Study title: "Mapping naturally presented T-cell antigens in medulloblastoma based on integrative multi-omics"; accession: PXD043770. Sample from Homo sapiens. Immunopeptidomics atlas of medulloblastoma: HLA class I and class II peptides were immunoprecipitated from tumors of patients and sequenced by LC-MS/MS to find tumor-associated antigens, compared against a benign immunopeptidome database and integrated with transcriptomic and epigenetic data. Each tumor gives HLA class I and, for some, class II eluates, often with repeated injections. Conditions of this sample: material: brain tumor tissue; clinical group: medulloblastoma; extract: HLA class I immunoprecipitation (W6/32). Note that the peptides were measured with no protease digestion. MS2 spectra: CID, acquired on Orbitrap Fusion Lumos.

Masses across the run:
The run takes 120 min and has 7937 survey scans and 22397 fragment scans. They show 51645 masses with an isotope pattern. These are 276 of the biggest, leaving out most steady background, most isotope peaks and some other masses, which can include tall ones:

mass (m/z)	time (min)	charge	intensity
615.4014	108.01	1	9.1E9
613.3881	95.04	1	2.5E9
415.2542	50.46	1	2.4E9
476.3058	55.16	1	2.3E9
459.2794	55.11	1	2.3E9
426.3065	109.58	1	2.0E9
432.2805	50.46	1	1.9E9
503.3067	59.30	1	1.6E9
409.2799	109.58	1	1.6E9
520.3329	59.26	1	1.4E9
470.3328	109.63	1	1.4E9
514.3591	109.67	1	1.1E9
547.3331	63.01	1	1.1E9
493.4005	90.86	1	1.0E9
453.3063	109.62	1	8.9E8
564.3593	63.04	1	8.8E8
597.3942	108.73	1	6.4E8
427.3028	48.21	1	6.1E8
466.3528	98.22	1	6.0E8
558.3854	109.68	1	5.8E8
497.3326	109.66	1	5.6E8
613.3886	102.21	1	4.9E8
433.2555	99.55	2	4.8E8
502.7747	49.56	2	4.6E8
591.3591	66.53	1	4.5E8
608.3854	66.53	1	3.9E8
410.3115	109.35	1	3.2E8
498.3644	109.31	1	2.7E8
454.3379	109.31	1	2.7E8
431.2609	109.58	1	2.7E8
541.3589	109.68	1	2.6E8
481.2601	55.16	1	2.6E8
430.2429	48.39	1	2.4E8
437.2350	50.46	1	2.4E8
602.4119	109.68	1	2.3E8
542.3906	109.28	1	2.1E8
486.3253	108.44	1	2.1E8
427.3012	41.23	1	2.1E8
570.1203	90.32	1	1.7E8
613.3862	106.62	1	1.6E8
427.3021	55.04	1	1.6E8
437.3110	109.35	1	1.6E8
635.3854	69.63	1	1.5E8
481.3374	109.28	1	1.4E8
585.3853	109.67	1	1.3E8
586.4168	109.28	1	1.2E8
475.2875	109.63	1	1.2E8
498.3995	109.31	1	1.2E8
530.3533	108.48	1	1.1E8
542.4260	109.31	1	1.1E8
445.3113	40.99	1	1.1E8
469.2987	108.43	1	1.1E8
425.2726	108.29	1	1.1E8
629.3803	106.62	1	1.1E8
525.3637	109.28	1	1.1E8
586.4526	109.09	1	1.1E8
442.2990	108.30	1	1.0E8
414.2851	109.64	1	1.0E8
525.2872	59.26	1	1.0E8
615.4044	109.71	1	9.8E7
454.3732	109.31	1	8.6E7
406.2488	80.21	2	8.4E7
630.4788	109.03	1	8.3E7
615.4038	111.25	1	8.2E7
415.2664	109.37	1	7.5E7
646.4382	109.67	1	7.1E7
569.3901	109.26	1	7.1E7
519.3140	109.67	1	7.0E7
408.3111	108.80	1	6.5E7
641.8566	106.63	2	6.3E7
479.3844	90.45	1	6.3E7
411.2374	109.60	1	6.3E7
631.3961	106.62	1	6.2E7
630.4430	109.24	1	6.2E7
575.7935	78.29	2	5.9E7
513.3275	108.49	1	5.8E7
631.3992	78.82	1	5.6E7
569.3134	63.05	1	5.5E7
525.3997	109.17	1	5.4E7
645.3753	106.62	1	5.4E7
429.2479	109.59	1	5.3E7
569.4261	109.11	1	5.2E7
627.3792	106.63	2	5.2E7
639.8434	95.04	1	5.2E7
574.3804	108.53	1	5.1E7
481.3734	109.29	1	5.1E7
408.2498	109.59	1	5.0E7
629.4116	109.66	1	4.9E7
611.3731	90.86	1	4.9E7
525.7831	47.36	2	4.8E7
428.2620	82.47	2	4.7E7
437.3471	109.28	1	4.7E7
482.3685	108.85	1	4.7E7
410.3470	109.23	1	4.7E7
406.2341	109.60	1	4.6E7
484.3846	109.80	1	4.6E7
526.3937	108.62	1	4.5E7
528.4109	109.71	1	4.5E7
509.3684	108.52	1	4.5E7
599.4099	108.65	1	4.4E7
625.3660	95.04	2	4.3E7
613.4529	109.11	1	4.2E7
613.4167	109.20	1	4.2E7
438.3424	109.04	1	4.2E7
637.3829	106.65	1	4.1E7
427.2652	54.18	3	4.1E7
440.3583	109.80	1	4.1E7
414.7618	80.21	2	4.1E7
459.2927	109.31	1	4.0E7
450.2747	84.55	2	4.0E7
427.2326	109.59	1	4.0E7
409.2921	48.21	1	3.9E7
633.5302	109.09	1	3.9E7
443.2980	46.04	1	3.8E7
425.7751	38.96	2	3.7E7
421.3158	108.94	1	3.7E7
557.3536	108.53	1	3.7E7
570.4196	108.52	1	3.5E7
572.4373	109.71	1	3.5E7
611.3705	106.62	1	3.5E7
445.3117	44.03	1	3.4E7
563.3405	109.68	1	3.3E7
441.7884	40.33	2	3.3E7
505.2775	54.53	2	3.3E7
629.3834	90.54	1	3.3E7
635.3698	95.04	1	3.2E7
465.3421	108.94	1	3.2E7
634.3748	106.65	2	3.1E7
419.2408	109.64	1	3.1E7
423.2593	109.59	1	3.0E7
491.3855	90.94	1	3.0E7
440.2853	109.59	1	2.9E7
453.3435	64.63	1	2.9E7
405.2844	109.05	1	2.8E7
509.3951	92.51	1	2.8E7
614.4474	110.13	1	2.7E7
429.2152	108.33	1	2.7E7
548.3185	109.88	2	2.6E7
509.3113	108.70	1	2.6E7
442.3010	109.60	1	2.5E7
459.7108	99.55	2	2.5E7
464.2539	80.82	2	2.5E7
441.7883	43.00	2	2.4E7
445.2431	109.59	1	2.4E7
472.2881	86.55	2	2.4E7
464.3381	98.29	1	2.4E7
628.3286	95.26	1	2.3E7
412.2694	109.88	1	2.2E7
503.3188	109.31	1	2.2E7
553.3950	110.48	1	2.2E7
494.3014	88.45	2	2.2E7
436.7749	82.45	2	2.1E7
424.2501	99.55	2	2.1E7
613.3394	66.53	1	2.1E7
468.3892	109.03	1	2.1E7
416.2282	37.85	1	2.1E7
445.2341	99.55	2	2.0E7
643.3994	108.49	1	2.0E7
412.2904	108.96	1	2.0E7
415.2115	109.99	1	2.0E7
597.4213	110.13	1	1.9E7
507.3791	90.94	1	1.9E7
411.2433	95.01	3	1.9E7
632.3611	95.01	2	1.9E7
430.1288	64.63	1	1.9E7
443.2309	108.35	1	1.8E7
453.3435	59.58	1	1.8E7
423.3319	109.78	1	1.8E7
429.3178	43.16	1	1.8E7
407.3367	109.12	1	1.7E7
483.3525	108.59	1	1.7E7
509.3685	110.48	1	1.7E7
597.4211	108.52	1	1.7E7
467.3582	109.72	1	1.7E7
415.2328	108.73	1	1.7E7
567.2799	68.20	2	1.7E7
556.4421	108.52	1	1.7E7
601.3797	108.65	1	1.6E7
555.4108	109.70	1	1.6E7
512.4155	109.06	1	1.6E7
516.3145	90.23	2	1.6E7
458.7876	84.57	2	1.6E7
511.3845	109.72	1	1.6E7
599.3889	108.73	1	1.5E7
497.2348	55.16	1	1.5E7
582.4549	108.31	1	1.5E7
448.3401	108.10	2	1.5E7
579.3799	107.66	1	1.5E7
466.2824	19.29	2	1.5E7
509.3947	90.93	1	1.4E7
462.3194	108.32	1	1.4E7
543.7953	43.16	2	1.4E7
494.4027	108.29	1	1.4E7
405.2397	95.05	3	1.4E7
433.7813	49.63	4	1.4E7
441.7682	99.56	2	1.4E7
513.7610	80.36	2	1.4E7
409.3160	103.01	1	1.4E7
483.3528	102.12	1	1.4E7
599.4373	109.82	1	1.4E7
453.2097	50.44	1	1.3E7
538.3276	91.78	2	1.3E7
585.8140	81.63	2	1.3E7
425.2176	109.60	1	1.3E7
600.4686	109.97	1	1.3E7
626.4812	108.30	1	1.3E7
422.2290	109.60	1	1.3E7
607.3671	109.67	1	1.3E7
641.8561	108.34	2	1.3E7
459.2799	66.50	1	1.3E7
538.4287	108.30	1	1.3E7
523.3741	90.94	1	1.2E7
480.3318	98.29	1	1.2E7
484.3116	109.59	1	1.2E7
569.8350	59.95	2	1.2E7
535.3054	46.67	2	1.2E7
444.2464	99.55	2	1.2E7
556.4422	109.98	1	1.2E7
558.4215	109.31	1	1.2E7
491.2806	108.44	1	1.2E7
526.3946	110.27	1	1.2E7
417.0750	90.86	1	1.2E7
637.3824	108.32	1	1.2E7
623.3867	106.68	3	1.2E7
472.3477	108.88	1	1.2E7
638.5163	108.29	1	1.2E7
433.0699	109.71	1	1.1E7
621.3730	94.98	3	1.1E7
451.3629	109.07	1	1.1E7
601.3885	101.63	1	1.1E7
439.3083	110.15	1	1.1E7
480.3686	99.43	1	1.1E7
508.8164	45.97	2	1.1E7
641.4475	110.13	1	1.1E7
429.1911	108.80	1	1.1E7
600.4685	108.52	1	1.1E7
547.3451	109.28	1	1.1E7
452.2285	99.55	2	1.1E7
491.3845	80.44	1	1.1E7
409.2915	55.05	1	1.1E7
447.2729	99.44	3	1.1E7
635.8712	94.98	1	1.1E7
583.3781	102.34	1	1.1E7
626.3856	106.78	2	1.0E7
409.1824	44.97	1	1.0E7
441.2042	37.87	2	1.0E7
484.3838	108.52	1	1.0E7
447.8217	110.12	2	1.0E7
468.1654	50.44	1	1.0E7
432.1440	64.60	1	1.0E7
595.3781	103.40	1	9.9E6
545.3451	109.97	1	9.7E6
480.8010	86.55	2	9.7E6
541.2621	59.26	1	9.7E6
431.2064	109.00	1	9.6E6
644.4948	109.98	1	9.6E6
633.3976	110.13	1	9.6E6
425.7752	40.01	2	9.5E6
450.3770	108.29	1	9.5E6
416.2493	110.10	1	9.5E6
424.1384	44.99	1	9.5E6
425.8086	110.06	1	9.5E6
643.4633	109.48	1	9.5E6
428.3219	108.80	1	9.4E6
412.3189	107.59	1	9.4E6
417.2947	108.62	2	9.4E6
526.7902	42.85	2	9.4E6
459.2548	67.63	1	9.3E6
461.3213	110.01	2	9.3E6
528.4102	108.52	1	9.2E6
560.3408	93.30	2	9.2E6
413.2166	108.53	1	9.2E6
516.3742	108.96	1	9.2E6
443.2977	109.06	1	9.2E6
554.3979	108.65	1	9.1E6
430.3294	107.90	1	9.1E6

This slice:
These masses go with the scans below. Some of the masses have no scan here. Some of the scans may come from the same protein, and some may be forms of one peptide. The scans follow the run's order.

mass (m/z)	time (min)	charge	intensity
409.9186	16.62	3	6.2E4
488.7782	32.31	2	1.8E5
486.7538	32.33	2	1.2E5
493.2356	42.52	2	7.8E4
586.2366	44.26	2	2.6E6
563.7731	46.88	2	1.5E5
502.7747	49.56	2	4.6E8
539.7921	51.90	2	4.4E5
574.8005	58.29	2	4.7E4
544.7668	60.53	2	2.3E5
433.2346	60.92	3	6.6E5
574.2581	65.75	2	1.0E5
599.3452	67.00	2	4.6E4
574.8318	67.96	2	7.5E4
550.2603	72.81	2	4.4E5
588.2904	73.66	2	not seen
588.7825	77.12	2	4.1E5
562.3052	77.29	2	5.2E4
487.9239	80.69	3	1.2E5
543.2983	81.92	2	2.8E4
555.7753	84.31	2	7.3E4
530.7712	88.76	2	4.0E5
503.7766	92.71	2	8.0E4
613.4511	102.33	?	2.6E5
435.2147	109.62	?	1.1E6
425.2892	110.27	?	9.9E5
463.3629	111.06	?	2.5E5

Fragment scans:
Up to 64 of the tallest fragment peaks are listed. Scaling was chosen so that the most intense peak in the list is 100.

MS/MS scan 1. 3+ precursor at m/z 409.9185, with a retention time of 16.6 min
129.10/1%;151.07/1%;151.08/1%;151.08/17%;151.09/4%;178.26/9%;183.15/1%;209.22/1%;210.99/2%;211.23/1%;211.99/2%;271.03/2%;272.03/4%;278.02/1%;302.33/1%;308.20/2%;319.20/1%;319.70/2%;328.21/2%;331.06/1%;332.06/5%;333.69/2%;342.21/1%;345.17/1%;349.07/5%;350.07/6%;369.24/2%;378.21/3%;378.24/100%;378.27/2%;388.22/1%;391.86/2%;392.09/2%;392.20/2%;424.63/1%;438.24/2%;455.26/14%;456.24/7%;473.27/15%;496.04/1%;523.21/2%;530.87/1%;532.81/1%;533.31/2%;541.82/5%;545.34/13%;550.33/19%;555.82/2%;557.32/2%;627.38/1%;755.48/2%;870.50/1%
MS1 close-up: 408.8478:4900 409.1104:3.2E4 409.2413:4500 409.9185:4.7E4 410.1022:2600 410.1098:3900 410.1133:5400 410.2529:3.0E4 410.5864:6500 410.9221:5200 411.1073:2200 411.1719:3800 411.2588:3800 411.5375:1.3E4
Matched peaks:
545.34  y4+
755.48  y6+
378.24  y6++
870.50  y7+
550.33  y9++
473.27  b4+
342.21  b6++
129.10  y1-H2O+
369.24  y6-H2O++
455.26  b4-H2O+
456.24  b4-NH3+
333.69  b6-NH3++
532.81  b9-NH3++
345.17  int(TKD)
533.31  b9-NH3++ M+1
Peptide: KTKDPIIREK
Confidence in the match: 0.90

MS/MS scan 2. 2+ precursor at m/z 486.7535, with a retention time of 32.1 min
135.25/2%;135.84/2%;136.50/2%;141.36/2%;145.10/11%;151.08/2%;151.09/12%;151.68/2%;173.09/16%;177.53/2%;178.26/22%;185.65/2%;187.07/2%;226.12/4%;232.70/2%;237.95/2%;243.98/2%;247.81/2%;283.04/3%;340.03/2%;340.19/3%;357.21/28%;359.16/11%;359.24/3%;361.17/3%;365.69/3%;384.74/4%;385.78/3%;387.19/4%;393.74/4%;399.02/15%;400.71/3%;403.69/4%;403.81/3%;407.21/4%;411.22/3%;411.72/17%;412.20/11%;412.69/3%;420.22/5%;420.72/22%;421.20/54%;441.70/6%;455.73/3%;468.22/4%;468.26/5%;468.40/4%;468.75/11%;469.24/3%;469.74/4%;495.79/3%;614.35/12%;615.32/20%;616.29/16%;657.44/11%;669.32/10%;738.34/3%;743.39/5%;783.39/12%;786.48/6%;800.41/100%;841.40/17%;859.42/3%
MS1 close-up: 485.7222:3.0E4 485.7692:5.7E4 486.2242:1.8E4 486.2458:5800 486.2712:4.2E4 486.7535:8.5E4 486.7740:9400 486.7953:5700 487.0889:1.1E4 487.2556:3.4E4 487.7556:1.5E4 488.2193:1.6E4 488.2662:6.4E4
Matched peaks:
357.21  y3+
614.35  y5+
743.39  y6+
800.41  y7+
400.71  y7++
173.09  b2+
359.16  b4+
616.29  b6+
841.40  b8+
421.20  b8++
340.19  y3-NH3+
783.39  y7-NH3+
469.24  b5-H2O+
412.20  b8-H2O++
412.69  b8-NH3++
145.10  a2+
187.07  int(GE)
226.12  int(PQ)
387.19  int(EKE)
Peptide: TAGEKEPQL
Confidence in the match: 0.99

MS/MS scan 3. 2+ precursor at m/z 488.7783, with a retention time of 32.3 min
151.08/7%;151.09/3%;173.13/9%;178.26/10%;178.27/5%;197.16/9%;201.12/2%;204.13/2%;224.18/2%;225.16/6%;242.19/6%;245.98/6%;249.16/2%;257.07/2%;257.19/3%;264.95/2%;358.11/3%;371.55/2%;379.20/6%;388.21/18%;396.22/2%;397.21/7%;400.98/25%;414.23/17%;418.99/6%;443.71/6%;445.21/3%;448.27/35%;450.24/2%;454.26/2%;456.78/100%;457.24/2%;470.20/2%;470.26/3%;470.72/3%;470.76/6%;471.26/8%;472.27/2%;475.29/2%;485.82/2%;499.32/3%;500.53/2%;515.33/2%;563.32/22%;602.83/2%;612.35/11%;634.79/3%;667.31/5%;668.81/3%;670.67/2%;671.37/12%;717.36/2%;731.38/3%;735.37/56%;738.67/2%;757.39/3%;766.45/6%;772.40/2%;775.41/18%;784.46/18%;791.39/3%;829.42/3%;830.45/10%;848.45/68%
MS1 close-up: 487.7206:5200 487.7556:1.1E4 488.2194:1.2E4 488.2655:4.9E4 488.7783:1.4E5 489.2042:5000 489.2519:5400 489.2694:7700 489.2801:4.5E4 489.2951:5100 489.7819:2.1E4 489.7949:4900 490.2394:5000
Matched peaks:
450.24  y4+
563.32  y5+
735.37  y7+
848.45  y8+
242.19  b2+
414.23  b4+
731.38  b7+
830.45  b8+
499.32  y5-CH4SO+
671.37  y7-CH4SO+
717.36  y7-H2O+
784.46  y8-CH4SO+
224.18  b2-H2O+
225.16  b2-NH3+
396.22  b4-H2O+
397.21  b4-NH3+
766.45  b8-CH4SO+
456.78  parent-CH4SO++
Peptide: KLGDIM(ox)GVK
Confidence in the match: 0.99

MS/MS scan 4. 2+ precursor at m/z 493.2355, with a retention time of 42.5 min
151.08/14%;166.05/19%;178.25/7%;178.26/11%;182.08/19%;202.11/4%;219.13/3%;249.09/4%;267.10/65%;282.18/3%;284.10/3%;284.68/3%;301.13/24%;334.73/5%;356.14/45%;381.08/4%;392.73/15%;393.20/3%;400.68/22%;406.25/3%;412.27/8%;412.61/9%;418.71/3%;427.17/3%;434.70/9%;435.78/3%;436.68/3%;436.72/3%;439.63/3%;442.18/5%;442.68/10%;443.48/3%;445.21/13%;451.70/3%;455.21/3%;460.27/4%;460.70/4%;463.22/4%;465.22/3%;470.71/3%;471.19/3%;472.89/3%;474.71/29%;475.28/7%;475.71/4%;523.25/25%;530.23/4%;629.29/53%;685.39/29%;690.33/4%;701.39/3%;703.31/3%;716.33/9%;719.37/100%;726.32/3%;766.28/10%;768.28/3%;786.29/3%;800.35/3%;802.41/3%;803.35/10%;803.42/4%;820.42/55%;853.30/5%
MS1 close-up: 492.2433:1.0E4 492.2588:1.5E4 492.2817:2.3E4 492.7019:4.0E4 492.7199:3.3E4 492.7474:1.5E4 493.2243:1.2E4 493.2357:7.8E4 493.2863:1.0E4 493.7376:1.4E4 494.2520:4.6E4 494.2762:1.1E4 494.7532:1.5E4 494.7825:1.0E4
Matched peaks:
166.05  y1+
267.10  y2+
463.22  y4+
523.25  b5+
719.37  b7+
820.42  b8+
249.09  y2-H2O+
445.21  y4-H2O+
802.41  b8-H2O+
Peptide: VPNPDPVTM(ox)
Confidence in the match: 0.90

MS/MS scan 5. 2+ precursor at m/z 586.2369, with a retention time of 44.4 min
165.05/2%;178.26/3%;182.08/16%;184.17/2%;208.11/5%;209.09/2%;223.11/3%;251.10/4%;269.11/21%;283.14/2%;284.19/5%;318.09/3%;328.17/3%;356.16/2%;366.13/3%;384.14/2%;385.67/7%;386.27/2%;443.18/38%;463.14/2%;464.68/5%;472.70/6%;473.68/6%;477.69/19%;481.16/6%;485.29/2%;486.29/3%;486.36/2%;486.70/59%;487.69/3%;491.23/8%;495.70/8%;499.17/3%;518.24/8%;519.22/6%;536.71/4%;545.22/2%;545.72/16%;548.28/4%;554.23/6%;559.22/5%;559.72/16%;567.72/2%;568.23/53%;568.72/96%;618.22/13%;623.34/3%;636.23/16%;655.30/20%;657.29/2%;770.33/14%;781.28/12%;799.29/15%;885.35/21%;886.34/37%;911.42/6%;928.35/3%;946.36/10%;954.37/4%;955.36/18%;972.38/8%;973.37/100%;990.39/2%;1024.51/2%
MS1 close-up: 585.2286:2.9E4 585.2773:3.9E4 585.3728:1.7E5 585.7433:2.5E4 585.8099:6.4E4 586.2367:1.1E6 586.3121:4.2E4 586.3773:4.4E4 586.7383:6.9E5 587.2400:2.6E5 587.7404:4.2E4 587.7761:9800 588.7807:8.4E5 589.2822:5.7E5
Matched peaks:
182.08  y1+
269.11  y2+
384.14  y3+
499.17  y4+
636.23  y5+
799.29  y6+
946.36  y7+
473.68  y7++
990.39  b8+
495.70  b8++
251.10  y2-H2O+
366.13  y3-H2O+
481.16  y4-H2O+
618.22  y5-H2O+
781.28  y6-H2O+
928.35  y7-H2O+
464.68  y7-H2O++
208.11  b2-H2O+
209.09  b2-NH3+
356.16  b3-NH3+
518.24  b4-H2O+
519.22  b4-NH3+
655.30  b5-H2O+
770.33  b6-H2O+
385.67  b6-H2O++
885.35  b7-H2O+
886.34  b7-NH3+
443.18  b7-H2O++
972.38  b8-H2O+
973.37  b8-NH3+
486.70  b8-H2O++
318.09  int(DDS)
Peptide: QPFYHDDSY
Confidence in the match: 0.99

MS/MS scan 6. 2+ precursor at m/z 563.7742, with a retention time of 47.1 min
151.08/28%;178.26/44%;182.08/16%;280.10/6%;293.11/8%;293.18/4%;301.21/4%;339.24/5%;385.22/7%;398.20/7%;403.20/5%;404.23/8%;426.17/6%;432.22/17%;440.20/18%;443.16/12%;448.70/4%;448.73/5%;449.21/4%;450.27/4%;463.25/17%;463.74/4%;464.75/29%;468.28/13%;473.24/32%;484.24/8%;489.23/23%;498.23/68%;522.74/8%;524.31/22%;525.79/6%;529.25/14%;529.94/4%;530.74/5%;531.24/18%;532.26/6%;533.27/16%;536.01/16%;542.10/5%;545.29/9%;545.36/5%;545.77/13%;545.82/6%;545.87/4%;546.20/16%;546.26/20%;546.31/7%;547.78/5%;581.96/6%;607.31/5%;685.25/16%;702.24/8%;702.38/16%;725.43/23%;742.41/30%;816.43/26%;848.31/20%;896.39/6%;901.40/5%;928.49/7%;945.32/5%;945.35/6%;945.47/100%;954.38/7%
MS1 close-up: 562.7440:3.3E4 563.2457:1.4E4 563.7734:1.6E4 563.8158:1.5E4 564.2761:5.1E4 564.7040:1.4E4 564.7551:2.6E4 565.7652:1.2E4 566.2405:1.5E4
Matched peaks:
182.08  y1+
339.24  b3+
468.28  b4+
702.38  b6+
816.43  b7+
945.47  b8+
473.24  b8++
293.11  y2-H2O+
450.27  b4-H2O+
Peptide: KPIESFNEY
Confidence in the match: 0.99
Another precursor seems to contribute: YFDSGDYNM(ox)/2 at m/z 564.20, with y2+ 280.10, b3+ 426.17, y3+ 443.16, b6+ 685.25, y6+ 702.24, b7+ 848.31

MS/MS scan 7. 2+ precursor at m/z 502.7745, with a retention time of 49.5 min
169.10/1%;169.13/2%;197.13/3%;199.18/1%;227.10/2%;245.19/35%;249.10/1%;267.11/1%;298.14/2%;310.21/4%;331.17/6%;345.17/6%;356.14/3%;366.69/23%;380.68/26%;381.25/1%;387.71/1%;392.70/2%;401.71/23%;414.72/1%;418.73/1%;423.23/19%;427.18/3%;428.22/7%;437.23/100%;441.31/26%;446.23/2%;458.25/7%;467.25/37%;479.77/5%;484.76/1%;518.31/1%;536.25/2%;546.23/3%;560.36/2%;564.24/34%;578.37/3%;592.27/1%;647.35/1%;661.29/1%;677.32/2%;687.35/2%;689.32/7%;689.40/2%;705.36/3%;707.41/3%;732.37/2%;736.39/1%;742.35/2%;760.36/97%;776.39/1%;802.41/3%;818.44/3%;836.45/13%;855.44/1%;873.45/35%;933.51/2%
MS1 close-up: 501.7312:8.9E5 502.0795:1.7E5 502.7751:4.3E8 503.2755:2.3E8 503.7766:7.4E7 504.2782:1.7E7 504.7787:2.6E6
Matched peaks:
245.19  y2+
441.31  y4+
578.37  y5+
707.41  y6+
836.45  y7+
418.73  y7++
933.51  y8+
467.25  y8++
169.10  b2+
298.14  b3+
427.18  b4+
564.24  b5+
661.29  b6+
760.36  b7+
380.68  b7++
873.45  b8+
437.23  b8++
689.40  y6-H2O+
818.44  y7-H2O+
458.25  y8-H2O++
546.23  b5-H2O+
742.35  b7-H2O+
855.44  b8-H2O+
428.22  b8-H2O++
536.25  a5+
732.37  a7+
169.13  int(PV-CO)
197.13  int(PV)
227.10  int(PE)
249.10  int(EH-H2O)
267.11  int(EH)
310.21  int(PVL)
356.14  int(PEE)
689.32  int(PEEHPV)
Peptide: APEEHPVLL
Confidence in the match: 0.99

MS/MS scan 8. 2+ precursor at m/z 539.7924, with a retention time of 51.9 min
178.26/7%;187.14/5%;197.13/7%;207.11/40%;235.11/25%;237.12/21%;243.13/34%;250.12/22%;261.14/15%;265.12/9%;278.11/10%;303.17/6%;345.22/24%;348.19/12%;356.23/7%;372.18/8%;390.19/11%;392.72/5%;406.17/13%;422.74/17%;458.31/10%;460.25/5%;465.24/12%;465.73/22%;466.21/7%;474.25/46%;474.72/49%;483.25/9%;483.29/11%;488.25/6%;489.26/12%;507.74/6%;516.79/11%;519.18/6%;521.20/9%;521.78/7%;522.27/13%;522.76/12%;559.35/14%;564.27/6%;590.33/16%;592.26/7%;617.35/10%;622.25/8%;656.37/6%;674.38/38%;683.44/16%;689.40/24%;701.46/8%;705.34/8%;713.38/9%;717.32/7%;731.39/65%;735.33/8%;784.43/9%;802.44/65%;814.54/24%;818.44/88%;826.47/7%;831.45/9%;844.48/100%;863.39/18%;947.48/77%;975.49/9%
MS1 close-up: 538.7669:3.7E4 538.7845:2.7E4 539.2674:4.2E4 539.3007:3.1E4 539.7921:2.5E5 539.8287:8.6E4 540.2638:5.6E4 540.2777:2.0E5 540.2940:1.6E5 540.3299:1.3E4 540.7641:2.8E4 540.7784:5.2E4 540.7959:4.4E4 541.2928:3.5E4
Matched peaks:
261.14  y2+
390.19  y3+
489.26  y4+
617.35  y5+
731.39  y6+
844.48  y7+
422.74  y7++
235.11  b2+
348.19  b3+
590.33  b5+
689.40  b6+
818.44  b7+
947.48  b8+
474.25  b8++
243.13  y2-H2O+
372.18  y3-H2O+
713.38  y6-H2O+
826.47  y7-H2O+
465.24  b8-H2O++
465.73  b8-NH3++
207.11  a2+
356.23  int(INK)
Peptide: AYINKVEEL
Confidence in the match: 0.99
Another precursor seems to contribute: NYQDTIGRL/2 at m/z 540.28, with b2+ 278.11, y3+ 345.22, b3+ 406.17, y4+ 458.31, b4+ 521.20, y5+ 559.35, b5+ 622.25, y6+ 674.38, b6+ 735.33, y7+ 802.44

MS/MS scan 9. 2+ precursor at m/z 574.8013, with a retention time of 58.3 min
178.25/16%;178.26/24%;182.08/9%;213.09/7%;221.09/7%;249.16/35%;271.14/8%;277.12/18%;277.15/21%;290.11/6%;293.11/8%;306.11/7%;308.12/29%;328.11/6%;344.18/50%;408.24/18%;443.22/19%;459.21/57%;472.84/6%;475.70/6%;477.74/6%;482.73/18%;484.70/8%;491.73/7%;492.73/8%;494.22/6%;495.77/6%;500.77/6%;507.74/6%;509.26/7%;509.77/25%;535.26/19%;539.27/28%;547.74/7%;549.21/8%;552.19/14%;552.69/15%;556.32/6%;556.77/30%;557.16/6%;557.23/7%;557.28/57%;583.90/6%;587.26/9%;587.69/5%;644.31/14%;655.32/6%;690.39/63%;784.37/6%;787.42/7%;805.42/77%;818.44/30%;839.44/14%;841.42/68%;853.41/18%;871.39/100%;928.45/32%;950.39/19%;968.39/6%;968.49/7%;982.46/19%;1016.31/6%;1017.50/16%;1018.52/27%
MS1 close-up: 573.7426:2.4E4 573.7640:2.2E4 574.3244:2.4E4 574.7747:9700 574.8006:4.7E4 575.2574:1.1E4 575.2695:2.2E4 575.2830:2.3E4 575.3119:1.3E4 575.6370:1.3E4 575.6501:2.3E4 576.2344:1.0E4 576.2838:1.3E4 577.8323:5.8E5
Matched peaks:
344.18  y3+
459.21  y4+
587.26  y5+
690.39  b6+
805.42  b7+
1017.50  b9+
509.26  b9++
787.42  b7-H2O+
443.22  b8-NH3++
328.11  int(DPD)
Peptide: HPTLLQDPDL
Confidence in the match: 0.90

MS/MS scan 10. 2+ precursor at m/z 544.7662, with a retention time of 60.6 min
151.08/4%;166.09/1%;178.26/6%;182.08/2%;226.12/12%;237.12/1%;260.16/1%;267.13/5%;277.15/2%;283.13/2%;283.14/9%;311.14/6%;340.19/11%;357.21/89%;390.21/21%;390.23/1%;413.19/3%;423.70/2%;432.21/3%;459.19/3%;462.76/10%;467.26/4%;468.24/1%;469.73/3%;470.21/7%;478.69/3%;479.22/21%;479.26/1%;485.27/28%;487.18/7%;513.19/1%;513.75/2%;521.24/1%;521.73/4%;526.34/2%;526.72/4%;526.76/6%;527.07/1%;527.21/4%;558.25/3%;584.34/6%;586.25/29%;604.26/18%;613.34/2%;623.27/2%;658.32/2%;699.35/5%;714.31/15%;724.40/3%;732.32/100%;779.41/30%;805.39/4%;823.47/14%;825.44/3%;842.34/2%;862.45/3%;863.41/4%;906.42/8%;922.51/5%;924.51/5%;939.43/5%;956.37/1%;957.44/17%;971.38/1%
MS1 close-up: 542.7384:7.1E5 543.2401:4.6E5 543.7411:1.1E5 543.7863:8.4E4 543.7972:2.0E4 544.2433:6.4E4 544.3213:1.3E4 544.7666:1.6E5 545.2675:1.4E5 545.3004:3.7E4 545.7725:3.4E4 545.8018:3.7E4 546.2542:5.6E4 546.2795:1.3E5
Matched peaks:
260.16  y2+
357.21  y3+
485.27  y4+
584.34  y5+
604.26  b5+
732.32  b6+
340.19  y3-NH3+
467.26  y4-H2O+
468.24  y4-NH3+
487.18  b4-H2O+
586.25  b5-H2O+
714.31  b6-H2O+
939.43  b8-H2O+
226.12  int(QP)
Peptide: EPDYVQPQL
Confidence in the match: 0.99

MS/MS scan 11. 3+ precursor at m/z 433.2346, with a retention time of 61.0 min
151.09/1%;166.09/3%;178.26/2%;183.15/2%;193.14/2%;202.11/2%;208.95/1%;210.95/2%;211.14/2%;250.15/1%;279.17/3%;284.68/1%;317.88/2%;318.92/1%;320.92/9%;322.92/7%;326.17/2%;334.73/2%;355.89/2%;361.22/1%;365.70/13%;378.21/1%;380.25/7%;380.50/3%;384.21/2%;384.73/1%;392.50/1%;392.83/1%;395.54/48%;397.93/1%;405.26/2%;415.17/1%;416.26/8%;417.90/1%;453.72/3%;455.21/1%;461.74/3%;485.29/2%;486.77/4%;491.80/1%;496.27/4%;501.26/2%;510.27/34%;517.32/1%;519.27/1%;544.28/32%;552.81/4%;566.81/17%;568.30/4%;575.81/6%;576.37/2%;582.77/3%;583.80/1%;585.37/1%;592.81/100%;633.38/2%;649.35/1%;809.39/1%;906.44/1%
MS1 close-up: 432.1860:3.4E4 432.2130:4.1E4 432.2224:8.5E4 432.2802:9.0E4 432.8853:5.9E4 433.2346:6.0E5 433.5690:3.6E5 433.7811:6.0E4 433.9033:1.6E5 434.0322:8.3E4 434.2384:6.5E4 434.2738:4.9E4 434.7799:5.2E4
Matched peaks:
166.09  y1+
279.17  y2+
365.70  y6++
486.77  y8++
544.28  y9++
592.81  y10++
395.54  y10+++
211.14  b2+
326.17  b3+
568.30  b5+
510.27  b9++
566.81  b10++
583.80  y10-H2O++
501.26  b9-H2O++
183.15  a2+
649.35  parent++
455.21  int(PDLE)
Peptide: LPDLEGRTHIF
Confidence in the match: 0.99

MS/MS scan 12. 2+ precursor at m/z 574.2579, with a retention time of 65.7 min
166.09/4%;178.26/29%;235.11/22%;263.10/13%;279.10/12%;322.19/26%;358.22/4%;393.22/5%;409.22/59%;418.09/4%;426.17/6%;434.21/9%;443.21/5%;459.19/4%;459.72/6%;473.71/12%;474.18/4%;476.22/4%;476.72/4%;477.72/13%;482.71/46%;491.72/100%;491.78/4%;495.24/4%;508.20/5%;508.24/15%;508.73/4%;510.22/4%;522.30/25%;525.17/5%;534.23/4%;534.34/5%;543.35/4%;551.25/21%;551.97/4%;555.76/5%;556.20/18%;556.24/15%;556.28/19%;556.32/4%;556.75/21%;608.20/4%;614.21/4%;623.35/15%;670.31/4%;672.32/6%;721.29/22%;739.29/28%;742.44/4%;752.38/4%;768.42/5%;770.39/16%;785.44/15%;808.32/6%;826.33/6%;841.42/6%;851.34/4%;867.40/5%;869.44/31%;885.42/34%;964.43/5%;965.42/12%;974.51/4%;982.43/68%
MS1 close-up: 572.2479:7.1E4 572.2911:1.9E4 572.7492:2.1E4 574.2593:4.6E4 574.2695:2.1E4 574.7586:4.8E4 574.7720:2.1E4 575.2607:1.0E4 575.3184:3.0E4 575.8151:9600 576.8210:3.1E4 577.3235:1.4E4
Matched peaks:
166.09  y1+
322.19  y2+
409.22  y3+
522.30  y4+
623.35  y5+
770.39  y6+
885.42  y7+
443.21  y7++
263.10  b2+
525.17  b4+
739.29  b6+
826.33  b7+
982.43  b8+
491.72  b8++
752.38  y6-H2O+
867.40  y7-H2O+
434.21  y7-H2O++
508.24  y8-NH3++
608.20  b5-H2O+
721.29  b6-H2O+
808.32  b7-H2O+
964.43  b8-H2O+
482.71  b8-H2O++
235.11  a2+
Peptide: DFDM(ox)TLSRF
Confidence in the match: 0.99

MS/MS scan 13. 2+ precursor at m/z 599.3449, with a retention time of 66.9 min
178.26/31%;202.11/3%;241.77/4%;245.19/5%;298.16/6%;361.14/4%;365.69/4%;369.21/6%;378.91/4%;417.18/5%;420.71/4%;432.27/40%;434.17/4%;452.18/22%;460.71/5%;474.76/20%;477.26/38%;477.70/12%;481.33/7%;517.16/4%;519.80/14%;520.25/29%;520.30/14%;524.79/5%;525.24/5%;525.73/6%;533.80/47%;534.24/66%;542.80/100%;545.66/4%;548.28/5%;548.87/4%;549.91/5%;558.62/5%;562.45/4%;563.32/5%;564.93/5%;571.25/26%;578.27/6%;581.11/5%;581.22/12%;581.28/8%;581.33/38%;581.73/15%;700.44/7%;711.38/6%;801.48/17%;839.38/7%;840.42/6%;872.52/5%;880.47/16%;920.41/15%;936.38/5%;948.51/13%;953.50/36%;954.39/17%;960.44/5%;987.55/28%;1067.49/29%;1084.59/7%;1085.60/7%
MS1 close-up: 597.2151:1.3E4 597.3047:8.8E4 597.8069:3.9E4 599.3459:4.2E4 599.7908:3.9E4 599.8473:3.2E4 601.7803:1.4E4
Matched peaks:
245.19  y2+
700.44  y6+
801.48  y7+
872.52  y8+
987.55  y9+
1084.59  y10+
542.80  y10++
711.38  b7+
953.50  b9+
477.26  b9++
533.80  b10++
524.79  b10-H2O++
1085.60  y10+ M+1
Peptide: IPDATGRLEIL
Confidence in the match: 0.98

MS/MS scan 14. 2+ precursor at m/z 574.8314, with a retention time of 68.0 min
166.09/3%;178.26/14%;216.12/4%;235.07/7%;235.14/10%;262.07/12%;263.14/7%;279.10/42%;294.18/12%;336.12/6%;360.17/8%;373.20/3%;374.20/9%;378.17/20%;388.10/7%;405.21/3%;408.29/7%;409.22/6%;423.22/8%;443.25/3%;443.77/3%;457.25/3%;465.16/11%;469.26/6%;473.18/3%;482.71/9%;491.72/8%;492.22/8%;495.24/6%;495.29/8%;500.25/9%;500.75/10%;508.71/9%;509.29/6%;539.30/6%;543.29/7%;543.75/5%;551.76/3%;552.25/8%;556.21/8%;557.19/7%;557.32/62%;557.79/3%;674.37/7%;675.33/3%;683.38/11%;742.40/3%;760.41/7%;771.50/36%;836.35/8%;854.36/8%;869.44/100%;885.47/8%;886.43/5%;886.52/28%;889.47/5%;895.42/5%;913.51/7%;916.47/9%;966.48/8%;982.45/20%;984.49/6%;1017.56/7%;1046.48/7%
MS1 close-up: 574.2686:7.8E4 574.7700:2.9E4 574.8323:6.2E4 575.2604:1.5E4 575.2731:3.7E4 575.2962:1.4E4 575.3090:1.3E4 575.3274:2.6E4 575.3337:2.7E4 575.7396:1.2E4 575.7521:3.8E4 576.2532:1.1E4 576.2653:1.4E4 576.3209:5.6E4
Matched peaks:
771.50  y7+
886.52  y8+
443.77  y8++
263.14  b2+
378.17  b3+
675.33  b6+
1017.56  b9+
509.29  b9++
235.14  a2+
Peptide: VYDPSLKTLL
Confidence in the match: 0.90

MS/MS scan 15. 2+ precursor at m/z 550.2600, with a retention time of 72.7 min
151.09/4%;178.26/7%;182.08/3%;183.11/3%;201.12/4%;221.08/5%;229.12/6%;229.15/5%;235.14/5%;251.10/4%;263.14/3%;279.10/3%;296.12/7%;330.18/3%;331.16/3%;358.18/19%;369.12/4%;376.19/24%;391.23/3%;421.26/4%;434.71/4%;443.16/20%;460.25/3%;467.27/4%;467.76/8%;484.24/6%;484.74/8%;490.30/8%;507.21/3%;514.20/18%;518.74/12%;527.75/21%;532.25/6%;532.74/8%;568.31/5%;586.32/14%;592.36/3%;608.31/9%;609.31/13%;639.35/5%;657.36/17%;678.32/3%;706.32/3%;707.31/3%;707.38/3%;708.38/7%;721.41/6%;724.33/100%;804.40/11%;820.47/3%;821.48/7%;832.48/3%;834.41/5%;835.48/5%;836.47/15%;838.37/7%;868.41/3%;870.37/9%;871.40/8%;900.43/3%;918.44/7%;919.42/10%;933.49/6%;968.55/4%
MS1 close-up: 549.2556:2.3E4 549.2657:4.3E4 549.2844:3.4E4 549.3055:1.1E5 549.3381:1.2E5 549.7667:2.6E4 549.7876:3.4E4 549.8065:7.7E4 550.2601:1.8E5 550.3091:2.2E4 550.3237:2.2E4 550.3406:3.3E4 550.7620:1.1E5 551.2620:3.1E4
Matched peaks:
182.08  y1+
296.12  y2+
443.16  y3+
514.20  y4+
724.33  y6+
871.40  y7+
229.12  b2+
376.19  b3+
586.32  b5+
657.36  b6+
804.40  b7+
918.44  b8+
279.10  y2-NH3+
707.31  y6-NH3+
358.18  b3-H2O+
568.31  b5-H2O+
639.35  b6-H2O+
900.43  b8-H2O+
201.12  a2+
Peptide: EVFPLAM(ox)NY
Confidence in the match: 0.99
Another precursor seems to contribute: VYKVPPFTF/2 at m/z 549.30, with b2+ 263.14, b3+ 391.23, b4+ 490.30, y5+ 608.31, y6+ 707.38

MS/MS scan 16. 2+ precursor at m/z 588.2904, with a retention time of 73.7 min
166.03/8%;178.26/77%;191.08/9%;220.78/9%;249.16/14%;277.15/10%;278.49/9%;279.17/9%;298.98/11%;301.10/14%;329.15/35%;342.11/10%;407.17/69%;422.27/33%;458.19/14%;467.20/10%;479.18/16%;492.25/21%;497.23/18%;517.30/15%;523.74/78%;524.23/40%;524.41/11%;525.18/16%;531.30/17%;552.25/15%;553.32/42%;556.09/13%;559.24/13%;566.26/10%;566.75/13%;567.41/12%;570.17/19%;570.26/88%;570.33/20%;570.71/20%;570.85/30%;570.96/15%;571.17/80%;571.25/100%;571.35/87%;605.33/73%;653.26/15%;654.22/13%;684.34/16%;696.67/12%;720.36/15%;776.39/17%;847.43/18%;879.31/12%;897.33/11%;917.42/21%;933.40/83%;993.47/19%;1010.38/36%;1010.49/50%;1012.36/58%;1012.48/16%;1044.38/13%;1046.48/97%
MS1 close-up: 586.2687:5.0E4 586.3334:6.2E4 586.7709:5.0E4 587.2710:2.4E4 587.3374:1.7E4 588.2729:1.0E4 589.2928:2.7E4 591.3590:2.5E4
Matched peaks:
329.15  y2+
571.25  y5+
684.34  y6+
277.15  b2+
492.25  b4+
605.33  b5+
776.39  b7+
847.43  b8+
1010.49  b9+
993.47  b9-NH3+
249.16  a2+
Peptide: IYSQLGNAYF
Confidence in the match: 0.99

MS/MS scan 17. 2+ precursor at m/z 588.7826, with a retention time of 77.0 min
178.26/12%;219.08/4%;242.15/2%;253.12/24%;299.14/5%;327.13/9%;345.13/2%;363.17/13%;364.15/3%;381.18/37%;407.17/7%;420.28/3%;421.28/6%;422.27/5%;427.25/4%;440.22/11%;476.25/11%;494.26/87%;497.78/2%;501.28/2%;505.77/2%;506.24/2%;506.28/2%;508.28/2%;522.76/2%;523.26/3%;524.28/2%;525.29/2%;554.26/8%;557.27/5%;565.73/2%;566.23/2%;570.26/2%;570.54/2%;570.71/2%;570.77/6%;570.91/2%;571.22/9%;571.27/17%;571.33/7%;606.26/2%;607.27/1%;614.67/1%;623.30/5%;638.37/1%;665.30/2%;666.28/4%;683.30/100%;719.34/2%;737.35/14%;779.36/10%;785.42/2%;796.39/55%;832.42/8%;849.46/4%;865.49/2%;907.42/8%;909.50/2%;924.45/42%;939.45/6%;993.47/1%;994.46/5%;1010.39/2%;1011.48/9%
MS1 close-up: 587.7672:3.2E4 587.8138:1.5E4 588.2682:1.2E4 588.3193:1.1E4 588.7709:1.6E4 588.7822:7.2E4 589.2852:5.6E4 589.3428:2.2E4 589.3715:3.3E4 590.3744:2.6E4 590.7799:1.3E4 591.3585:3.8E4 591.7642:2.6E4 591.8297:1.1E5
Matched peaks:
253.12  y2+
381.18  y3+
494.26  y4+
623.30  y5+
737.35  y6+
327.13  b2+
440.22  b3+
554.26  b4+
683.30  b5+
796.39  b6+
924.45  b7+
1011.48  b8+
363.17  y3-H2O+
364.15  y3-NH3+
476.25  y4-H2O+
719.34  y6-H2O+
832.42  y7-H2O+
665.30  b5-H2O+
666.28  b5-NH3+
779.36  b6-NH3+
907.42  b7-NH3+
993.47  b8-H2O+
994.46  b8-NH3+
299.14  a2+
242.15  int(IQ)
Peptide: YYLNEIQSF
Confidence in the match: 0.99

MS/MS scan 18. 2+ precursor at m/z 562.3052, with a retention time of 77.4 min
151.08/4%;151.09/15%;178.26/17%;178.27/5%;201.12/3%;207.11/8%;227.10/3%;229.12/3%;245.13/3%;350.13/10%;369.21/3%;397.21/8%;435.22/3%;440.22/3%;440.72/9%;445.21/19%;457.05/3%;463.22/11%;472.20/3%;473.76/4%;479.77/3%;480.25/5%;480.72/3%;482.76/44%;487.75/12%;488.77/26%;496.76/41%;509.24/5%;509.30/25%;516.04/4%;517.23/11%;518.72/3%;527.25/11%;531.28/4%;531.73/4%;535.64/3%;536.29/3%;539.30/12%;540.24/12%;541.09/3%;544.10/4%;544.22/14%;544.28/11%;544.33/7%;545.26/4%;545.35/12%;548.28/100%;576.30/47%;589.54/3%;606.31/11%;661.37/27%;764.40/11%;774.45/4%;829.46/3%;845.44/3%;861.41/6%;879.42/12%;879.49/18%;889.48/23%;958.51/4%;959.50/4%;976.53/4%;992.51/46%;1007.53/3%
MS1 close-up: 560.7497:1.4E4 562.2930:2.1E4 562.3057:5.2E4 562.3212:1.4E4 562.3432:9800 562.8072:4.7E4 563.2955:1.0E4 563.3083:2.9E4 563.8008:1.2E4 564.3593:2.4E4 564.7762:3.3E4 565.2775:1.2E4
Matched peaks:
879.49  y7+
976.53  y8+
488.77  y8++
245.13  b2+
536.29  b4+
764.40  b6+
879.42  b7+
440.22  b7++
992.51  b8+
496.76  b8++
959.50  y8-NH3+
479.77  y8-H2O++
861.41  b7-H2O+
487.75  b8-H2O++
Peptide: FPYKIDDIL
Confidence in the match: 0.99
Another precursor seems to contribute: SFDLLPREF/2 at m/z 562.29, with b3+ 350.13, b4+ 463.22, y4+ 548.28, b5+ 576.30, y5+ 661.37, y6+ 774.45, b7+ 829.46, y7+ 889.48

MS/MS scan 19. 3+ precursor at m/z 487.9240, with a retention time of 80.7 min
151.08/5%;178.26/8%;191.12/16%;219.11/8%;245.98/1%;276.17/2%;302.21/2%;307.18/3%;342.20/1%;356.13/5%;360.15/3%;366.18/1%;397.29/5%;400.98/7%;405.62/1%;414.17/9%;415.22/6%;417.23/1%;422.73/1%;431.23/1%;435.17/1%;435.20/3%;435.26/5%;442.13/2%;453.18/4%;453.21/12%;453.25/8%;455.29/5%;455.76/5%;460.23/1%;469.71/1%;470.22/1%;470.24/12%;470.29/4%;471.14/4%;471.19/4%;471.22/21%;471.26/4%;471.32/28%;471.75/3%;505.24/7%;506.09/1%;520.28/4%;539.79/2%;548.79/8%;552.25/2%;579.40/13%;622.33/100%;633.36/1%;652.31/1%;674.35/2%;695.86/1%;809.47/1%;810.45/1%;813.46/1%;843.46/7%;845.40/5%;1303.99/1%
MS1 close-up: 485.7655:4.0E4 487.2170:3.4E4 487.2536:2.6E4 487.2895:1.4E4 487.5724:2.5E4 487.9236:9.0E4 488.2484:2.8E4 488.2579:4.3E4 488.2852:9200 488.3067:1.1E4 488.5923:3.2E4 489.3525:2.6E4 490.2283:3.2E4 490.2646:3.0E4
Matched peaks:
813.46  y6+
455.76  y7++
548.79  y9++
622.33  y10++
415.22  y10+++
695.86  y11++
219.11  b2+
366.18  b3+
552.25  b5+
276.17  y2-H2O+
539.79  y9-H2O++
191.12  a2+
Peptide: AFFEGPPFKFKF
Confidence in the match: 0.90

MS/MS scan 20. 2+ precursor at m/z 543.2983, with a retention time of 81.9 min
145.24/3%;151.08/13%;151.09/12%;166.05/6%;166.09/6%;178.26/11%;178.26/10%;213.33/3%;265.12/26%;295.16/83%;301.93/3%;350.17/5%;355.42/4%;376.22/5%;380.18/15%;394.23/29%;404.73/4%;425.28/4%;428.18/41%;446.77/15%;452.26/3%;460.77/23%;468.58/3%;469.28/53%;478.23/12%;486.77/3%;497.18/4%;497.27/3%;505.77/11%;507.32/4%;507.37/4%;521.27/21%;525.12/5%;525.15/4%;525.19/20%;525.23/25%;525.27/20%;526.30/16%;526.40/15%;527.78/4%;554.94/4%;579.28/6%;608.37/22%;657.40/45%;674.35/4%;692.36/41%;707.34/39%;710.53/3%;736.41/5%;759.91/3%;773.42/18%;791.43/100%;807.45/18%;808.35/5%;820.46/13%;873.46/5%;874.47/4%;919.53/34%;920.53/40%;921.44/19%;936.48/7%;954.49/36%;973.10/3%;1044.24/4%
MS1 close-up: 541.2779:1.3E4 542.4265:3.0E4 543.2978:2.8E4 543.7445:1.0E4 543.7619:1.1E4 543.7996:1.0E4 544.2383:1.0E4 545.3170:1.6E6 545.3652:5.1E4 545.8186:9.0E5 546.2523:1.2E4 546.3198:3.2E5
Matched peaks:
295.16  y2+
394.23  y3+
507.32  y4+
608.37  y5+
736.41  y6+
350.17  b3+
478.23  b4+
579.28  b5+
692.36  b6+
791.43  b7+
954.49  b8+
376.22  y3-H2O+
674.35  b6-H2O+
773.42  b7-H2O+
936.48  b8-H2O+
Peptide: SYVQTLVYI
Confidence in the match: 0.99
Another precursor seems to contribute: FPTVVIYVM(ox)/2 at m/z 542.79, with y1+ 166.05, y2+ 265.12, y3+ 428.18, b6+ 657.40, b7+ 820.46, b8+ 919.53

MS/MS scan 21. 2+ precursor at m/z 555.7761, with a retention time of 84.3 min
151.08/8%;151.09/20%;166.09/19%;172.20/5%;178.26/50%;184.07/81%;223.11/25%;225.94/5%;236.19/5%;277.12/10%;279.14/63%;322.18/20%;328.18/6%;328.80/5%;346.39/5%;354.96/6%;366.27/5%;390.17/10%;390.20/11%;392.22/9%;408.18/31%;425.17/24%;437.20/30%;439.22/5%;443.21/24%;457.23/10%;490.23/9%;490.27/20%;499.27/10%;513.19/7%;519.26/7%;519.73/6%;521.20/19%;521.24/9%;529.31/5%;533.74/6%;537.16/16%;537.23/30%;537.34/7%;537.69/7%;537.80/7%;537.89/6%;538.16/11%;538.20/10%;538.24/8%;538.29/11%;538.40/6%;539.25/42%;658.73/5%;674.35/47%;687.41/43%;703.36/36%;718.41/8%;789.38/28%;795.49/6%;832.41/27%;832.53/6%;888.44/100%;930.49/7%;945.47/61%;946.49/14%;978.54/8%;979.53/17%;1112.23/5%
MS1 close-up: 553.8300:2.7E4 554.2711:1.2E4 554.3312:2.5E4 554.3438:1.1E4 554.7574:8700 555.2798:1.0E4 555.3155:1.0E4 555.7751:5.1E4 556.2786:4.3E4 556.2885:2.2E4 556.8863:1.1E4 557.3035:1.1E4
Matched peaks:
166.09  y1+
223.11  y2+
322.18  y3+
437.20  y4+
490.23  b5+
674.35  b7+
789.38  b8+
888.44  b9+
945.47  b10+
151.09  b2-H2O+
328.18  int(LDV)
Peptide: APFSSALDVGF
Confidence in the match: 0.99

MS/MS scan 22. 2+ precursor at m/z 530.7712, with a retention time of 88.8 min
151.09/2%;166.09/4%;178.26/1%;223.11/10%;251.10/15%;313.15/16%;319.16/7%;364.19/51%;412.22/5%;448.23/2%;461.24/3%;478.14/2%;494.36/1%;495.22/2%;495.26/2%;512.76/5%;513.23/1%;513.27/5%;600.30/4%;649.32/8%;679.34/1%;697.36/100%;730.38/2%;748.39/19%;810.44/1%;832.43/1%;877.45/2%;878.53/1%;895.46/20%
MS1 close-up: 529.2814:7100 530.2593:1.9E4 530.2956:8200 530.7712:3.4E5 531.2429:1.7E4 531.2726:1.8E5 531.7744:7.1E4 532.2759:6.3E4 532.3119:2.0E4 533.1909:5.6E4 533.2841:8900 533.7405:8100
Matched peaks:
166.09  y1+
313.15  y2+
412.22  y3+
513.27  y4+
600.30  y5+
697.36  y6+
810.44  y7+
251.10  b2+
364.19  b3+
461.24  b4+
649.32  b6+
748.39  b7+
895.46  b8+
495.26  y4-H2O+
679.34  y6-H2O+
730.38  b7-H2O+
877.45  b8-H2O+
223.11  a2+
Peptide: SYIPSTVFF
Confidence in the match: 0.99

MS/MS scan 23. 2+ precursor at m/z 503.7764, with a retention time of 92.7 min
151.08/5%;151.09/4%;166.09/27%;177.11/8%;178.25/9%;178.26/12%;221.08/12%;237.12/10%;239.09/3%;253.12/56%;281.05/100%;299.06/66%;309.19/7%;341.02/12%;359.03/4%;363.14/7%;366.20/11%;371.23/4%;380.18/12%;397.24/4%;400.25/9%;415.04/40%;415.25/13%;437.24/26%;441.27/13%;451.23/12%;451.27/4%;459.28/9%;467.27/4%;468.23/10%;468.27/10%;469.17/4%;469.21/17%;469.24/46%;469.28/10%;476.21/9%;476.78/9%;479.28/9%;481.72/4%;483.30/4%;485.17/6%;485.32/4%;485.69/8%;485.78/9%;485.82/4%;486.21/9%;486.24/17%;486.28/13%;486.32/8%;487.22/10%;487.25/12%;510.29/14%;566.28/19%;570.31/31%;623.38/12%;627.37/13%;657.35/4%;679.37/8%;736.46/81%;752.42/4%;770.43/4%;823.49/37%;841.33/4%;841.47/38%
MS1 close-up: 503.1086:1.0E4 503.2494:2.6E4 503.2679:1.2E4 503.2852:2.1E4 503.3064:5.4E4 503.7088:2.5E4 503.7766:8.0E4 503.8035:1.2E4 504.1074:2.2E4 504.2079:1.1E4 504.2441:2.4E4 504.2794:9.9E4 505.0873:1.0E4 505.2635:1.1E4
Matched peaks:
166.09  y1+
237.12  y2+
437.24  y4+
566.28  y5+
679.37  y6+
441.27  b4+
570.31  b5+
657.35  b6+
770.43  b7+
841.47  b8+
752.42  b7-H2O+
Peptide: DVLIESIAF
Confidence in the match: 0.99

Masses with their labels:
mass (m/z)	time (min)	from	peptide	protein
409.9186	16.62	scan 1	KTKDPIIREK	ARMCX1
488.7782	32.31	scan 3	KLGDIM(ox)GVK	DHX38
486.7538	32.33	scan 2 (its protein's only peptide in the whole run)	TAGEKEPQL	ARHGEF40 (rests on one peptide)
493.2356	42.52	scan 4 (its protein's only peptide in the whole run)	VPNPDPVTM(ox)	RACGAP1 (rests on one peptide)
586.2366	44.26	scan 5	QPFYHDDSY	JUNB
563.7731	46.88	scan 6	KPIESFNEY	SEC23IP (or a close relative)
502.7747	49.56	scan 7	APEEHPVLL	ACTG1 (or a close relative)
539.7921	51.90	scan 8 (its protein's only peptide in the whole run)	AYINKVEEL	DBI (rests on one peptide)
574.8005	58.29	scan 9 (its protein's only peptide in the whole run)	HPTLLQDPDL	SNX2 (rests on one peptide)
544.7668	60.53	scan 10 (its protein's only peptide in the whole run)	EPDYVQPQL	PHF12 (rests on one peptide)
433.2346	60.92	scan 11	LPDLEGRTHIF	PSMC2
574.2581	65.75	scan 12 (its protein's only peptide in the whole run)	DFDM(ox)TLSRF	NT5C3A (or a close relative) (rests on one peptide)
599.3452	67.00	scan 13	IPDATGRLEIL	VCP
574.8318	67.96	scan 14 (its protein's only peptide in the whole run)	VYDPSLKTLL	MTA3 (rests on one peptide)
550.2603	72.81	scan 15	EVFPLAM(ox)NY	CCND1 (or a close relative)
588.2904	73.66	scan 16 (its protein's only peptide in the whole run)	IYSQLGNAYF	GPSM1 (or a close relative) (rests on one peptide)
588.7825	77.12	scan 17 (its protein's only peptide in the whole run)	YYLNEIQSF	SPATC1L (rests on one peptide)
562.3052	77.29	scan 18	FPYKIDDIL	ARMCX1
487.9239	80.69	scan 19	AFFEGPPFKFKF	WDR1
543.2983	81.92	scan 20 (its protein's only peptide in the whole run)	SYVQTLVYI	TAP2 (rests on one peptide)
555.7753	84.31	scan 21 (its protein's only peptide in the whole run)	APFSSALDVGF	ATG7 (rests on one peptide)
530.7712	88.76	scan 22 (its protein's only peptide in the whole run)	SYIPSTVFF	TXNL4B (rests on one peptide)
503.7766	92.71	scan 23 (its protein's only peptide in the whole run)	DVLIESIAF	TUT7 (rests on one peptide)
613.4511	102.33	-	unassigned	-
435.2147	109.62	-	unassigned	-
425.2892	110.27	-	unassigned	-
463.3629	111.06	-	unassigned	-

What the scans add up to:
- Scans 1 and 18: 2 peptides of Armadillo repeat-containing X-linked protein 1 (ARMCX1, Q9P291). These scans cover residues 194-202 and 257-266 of its 453 residues.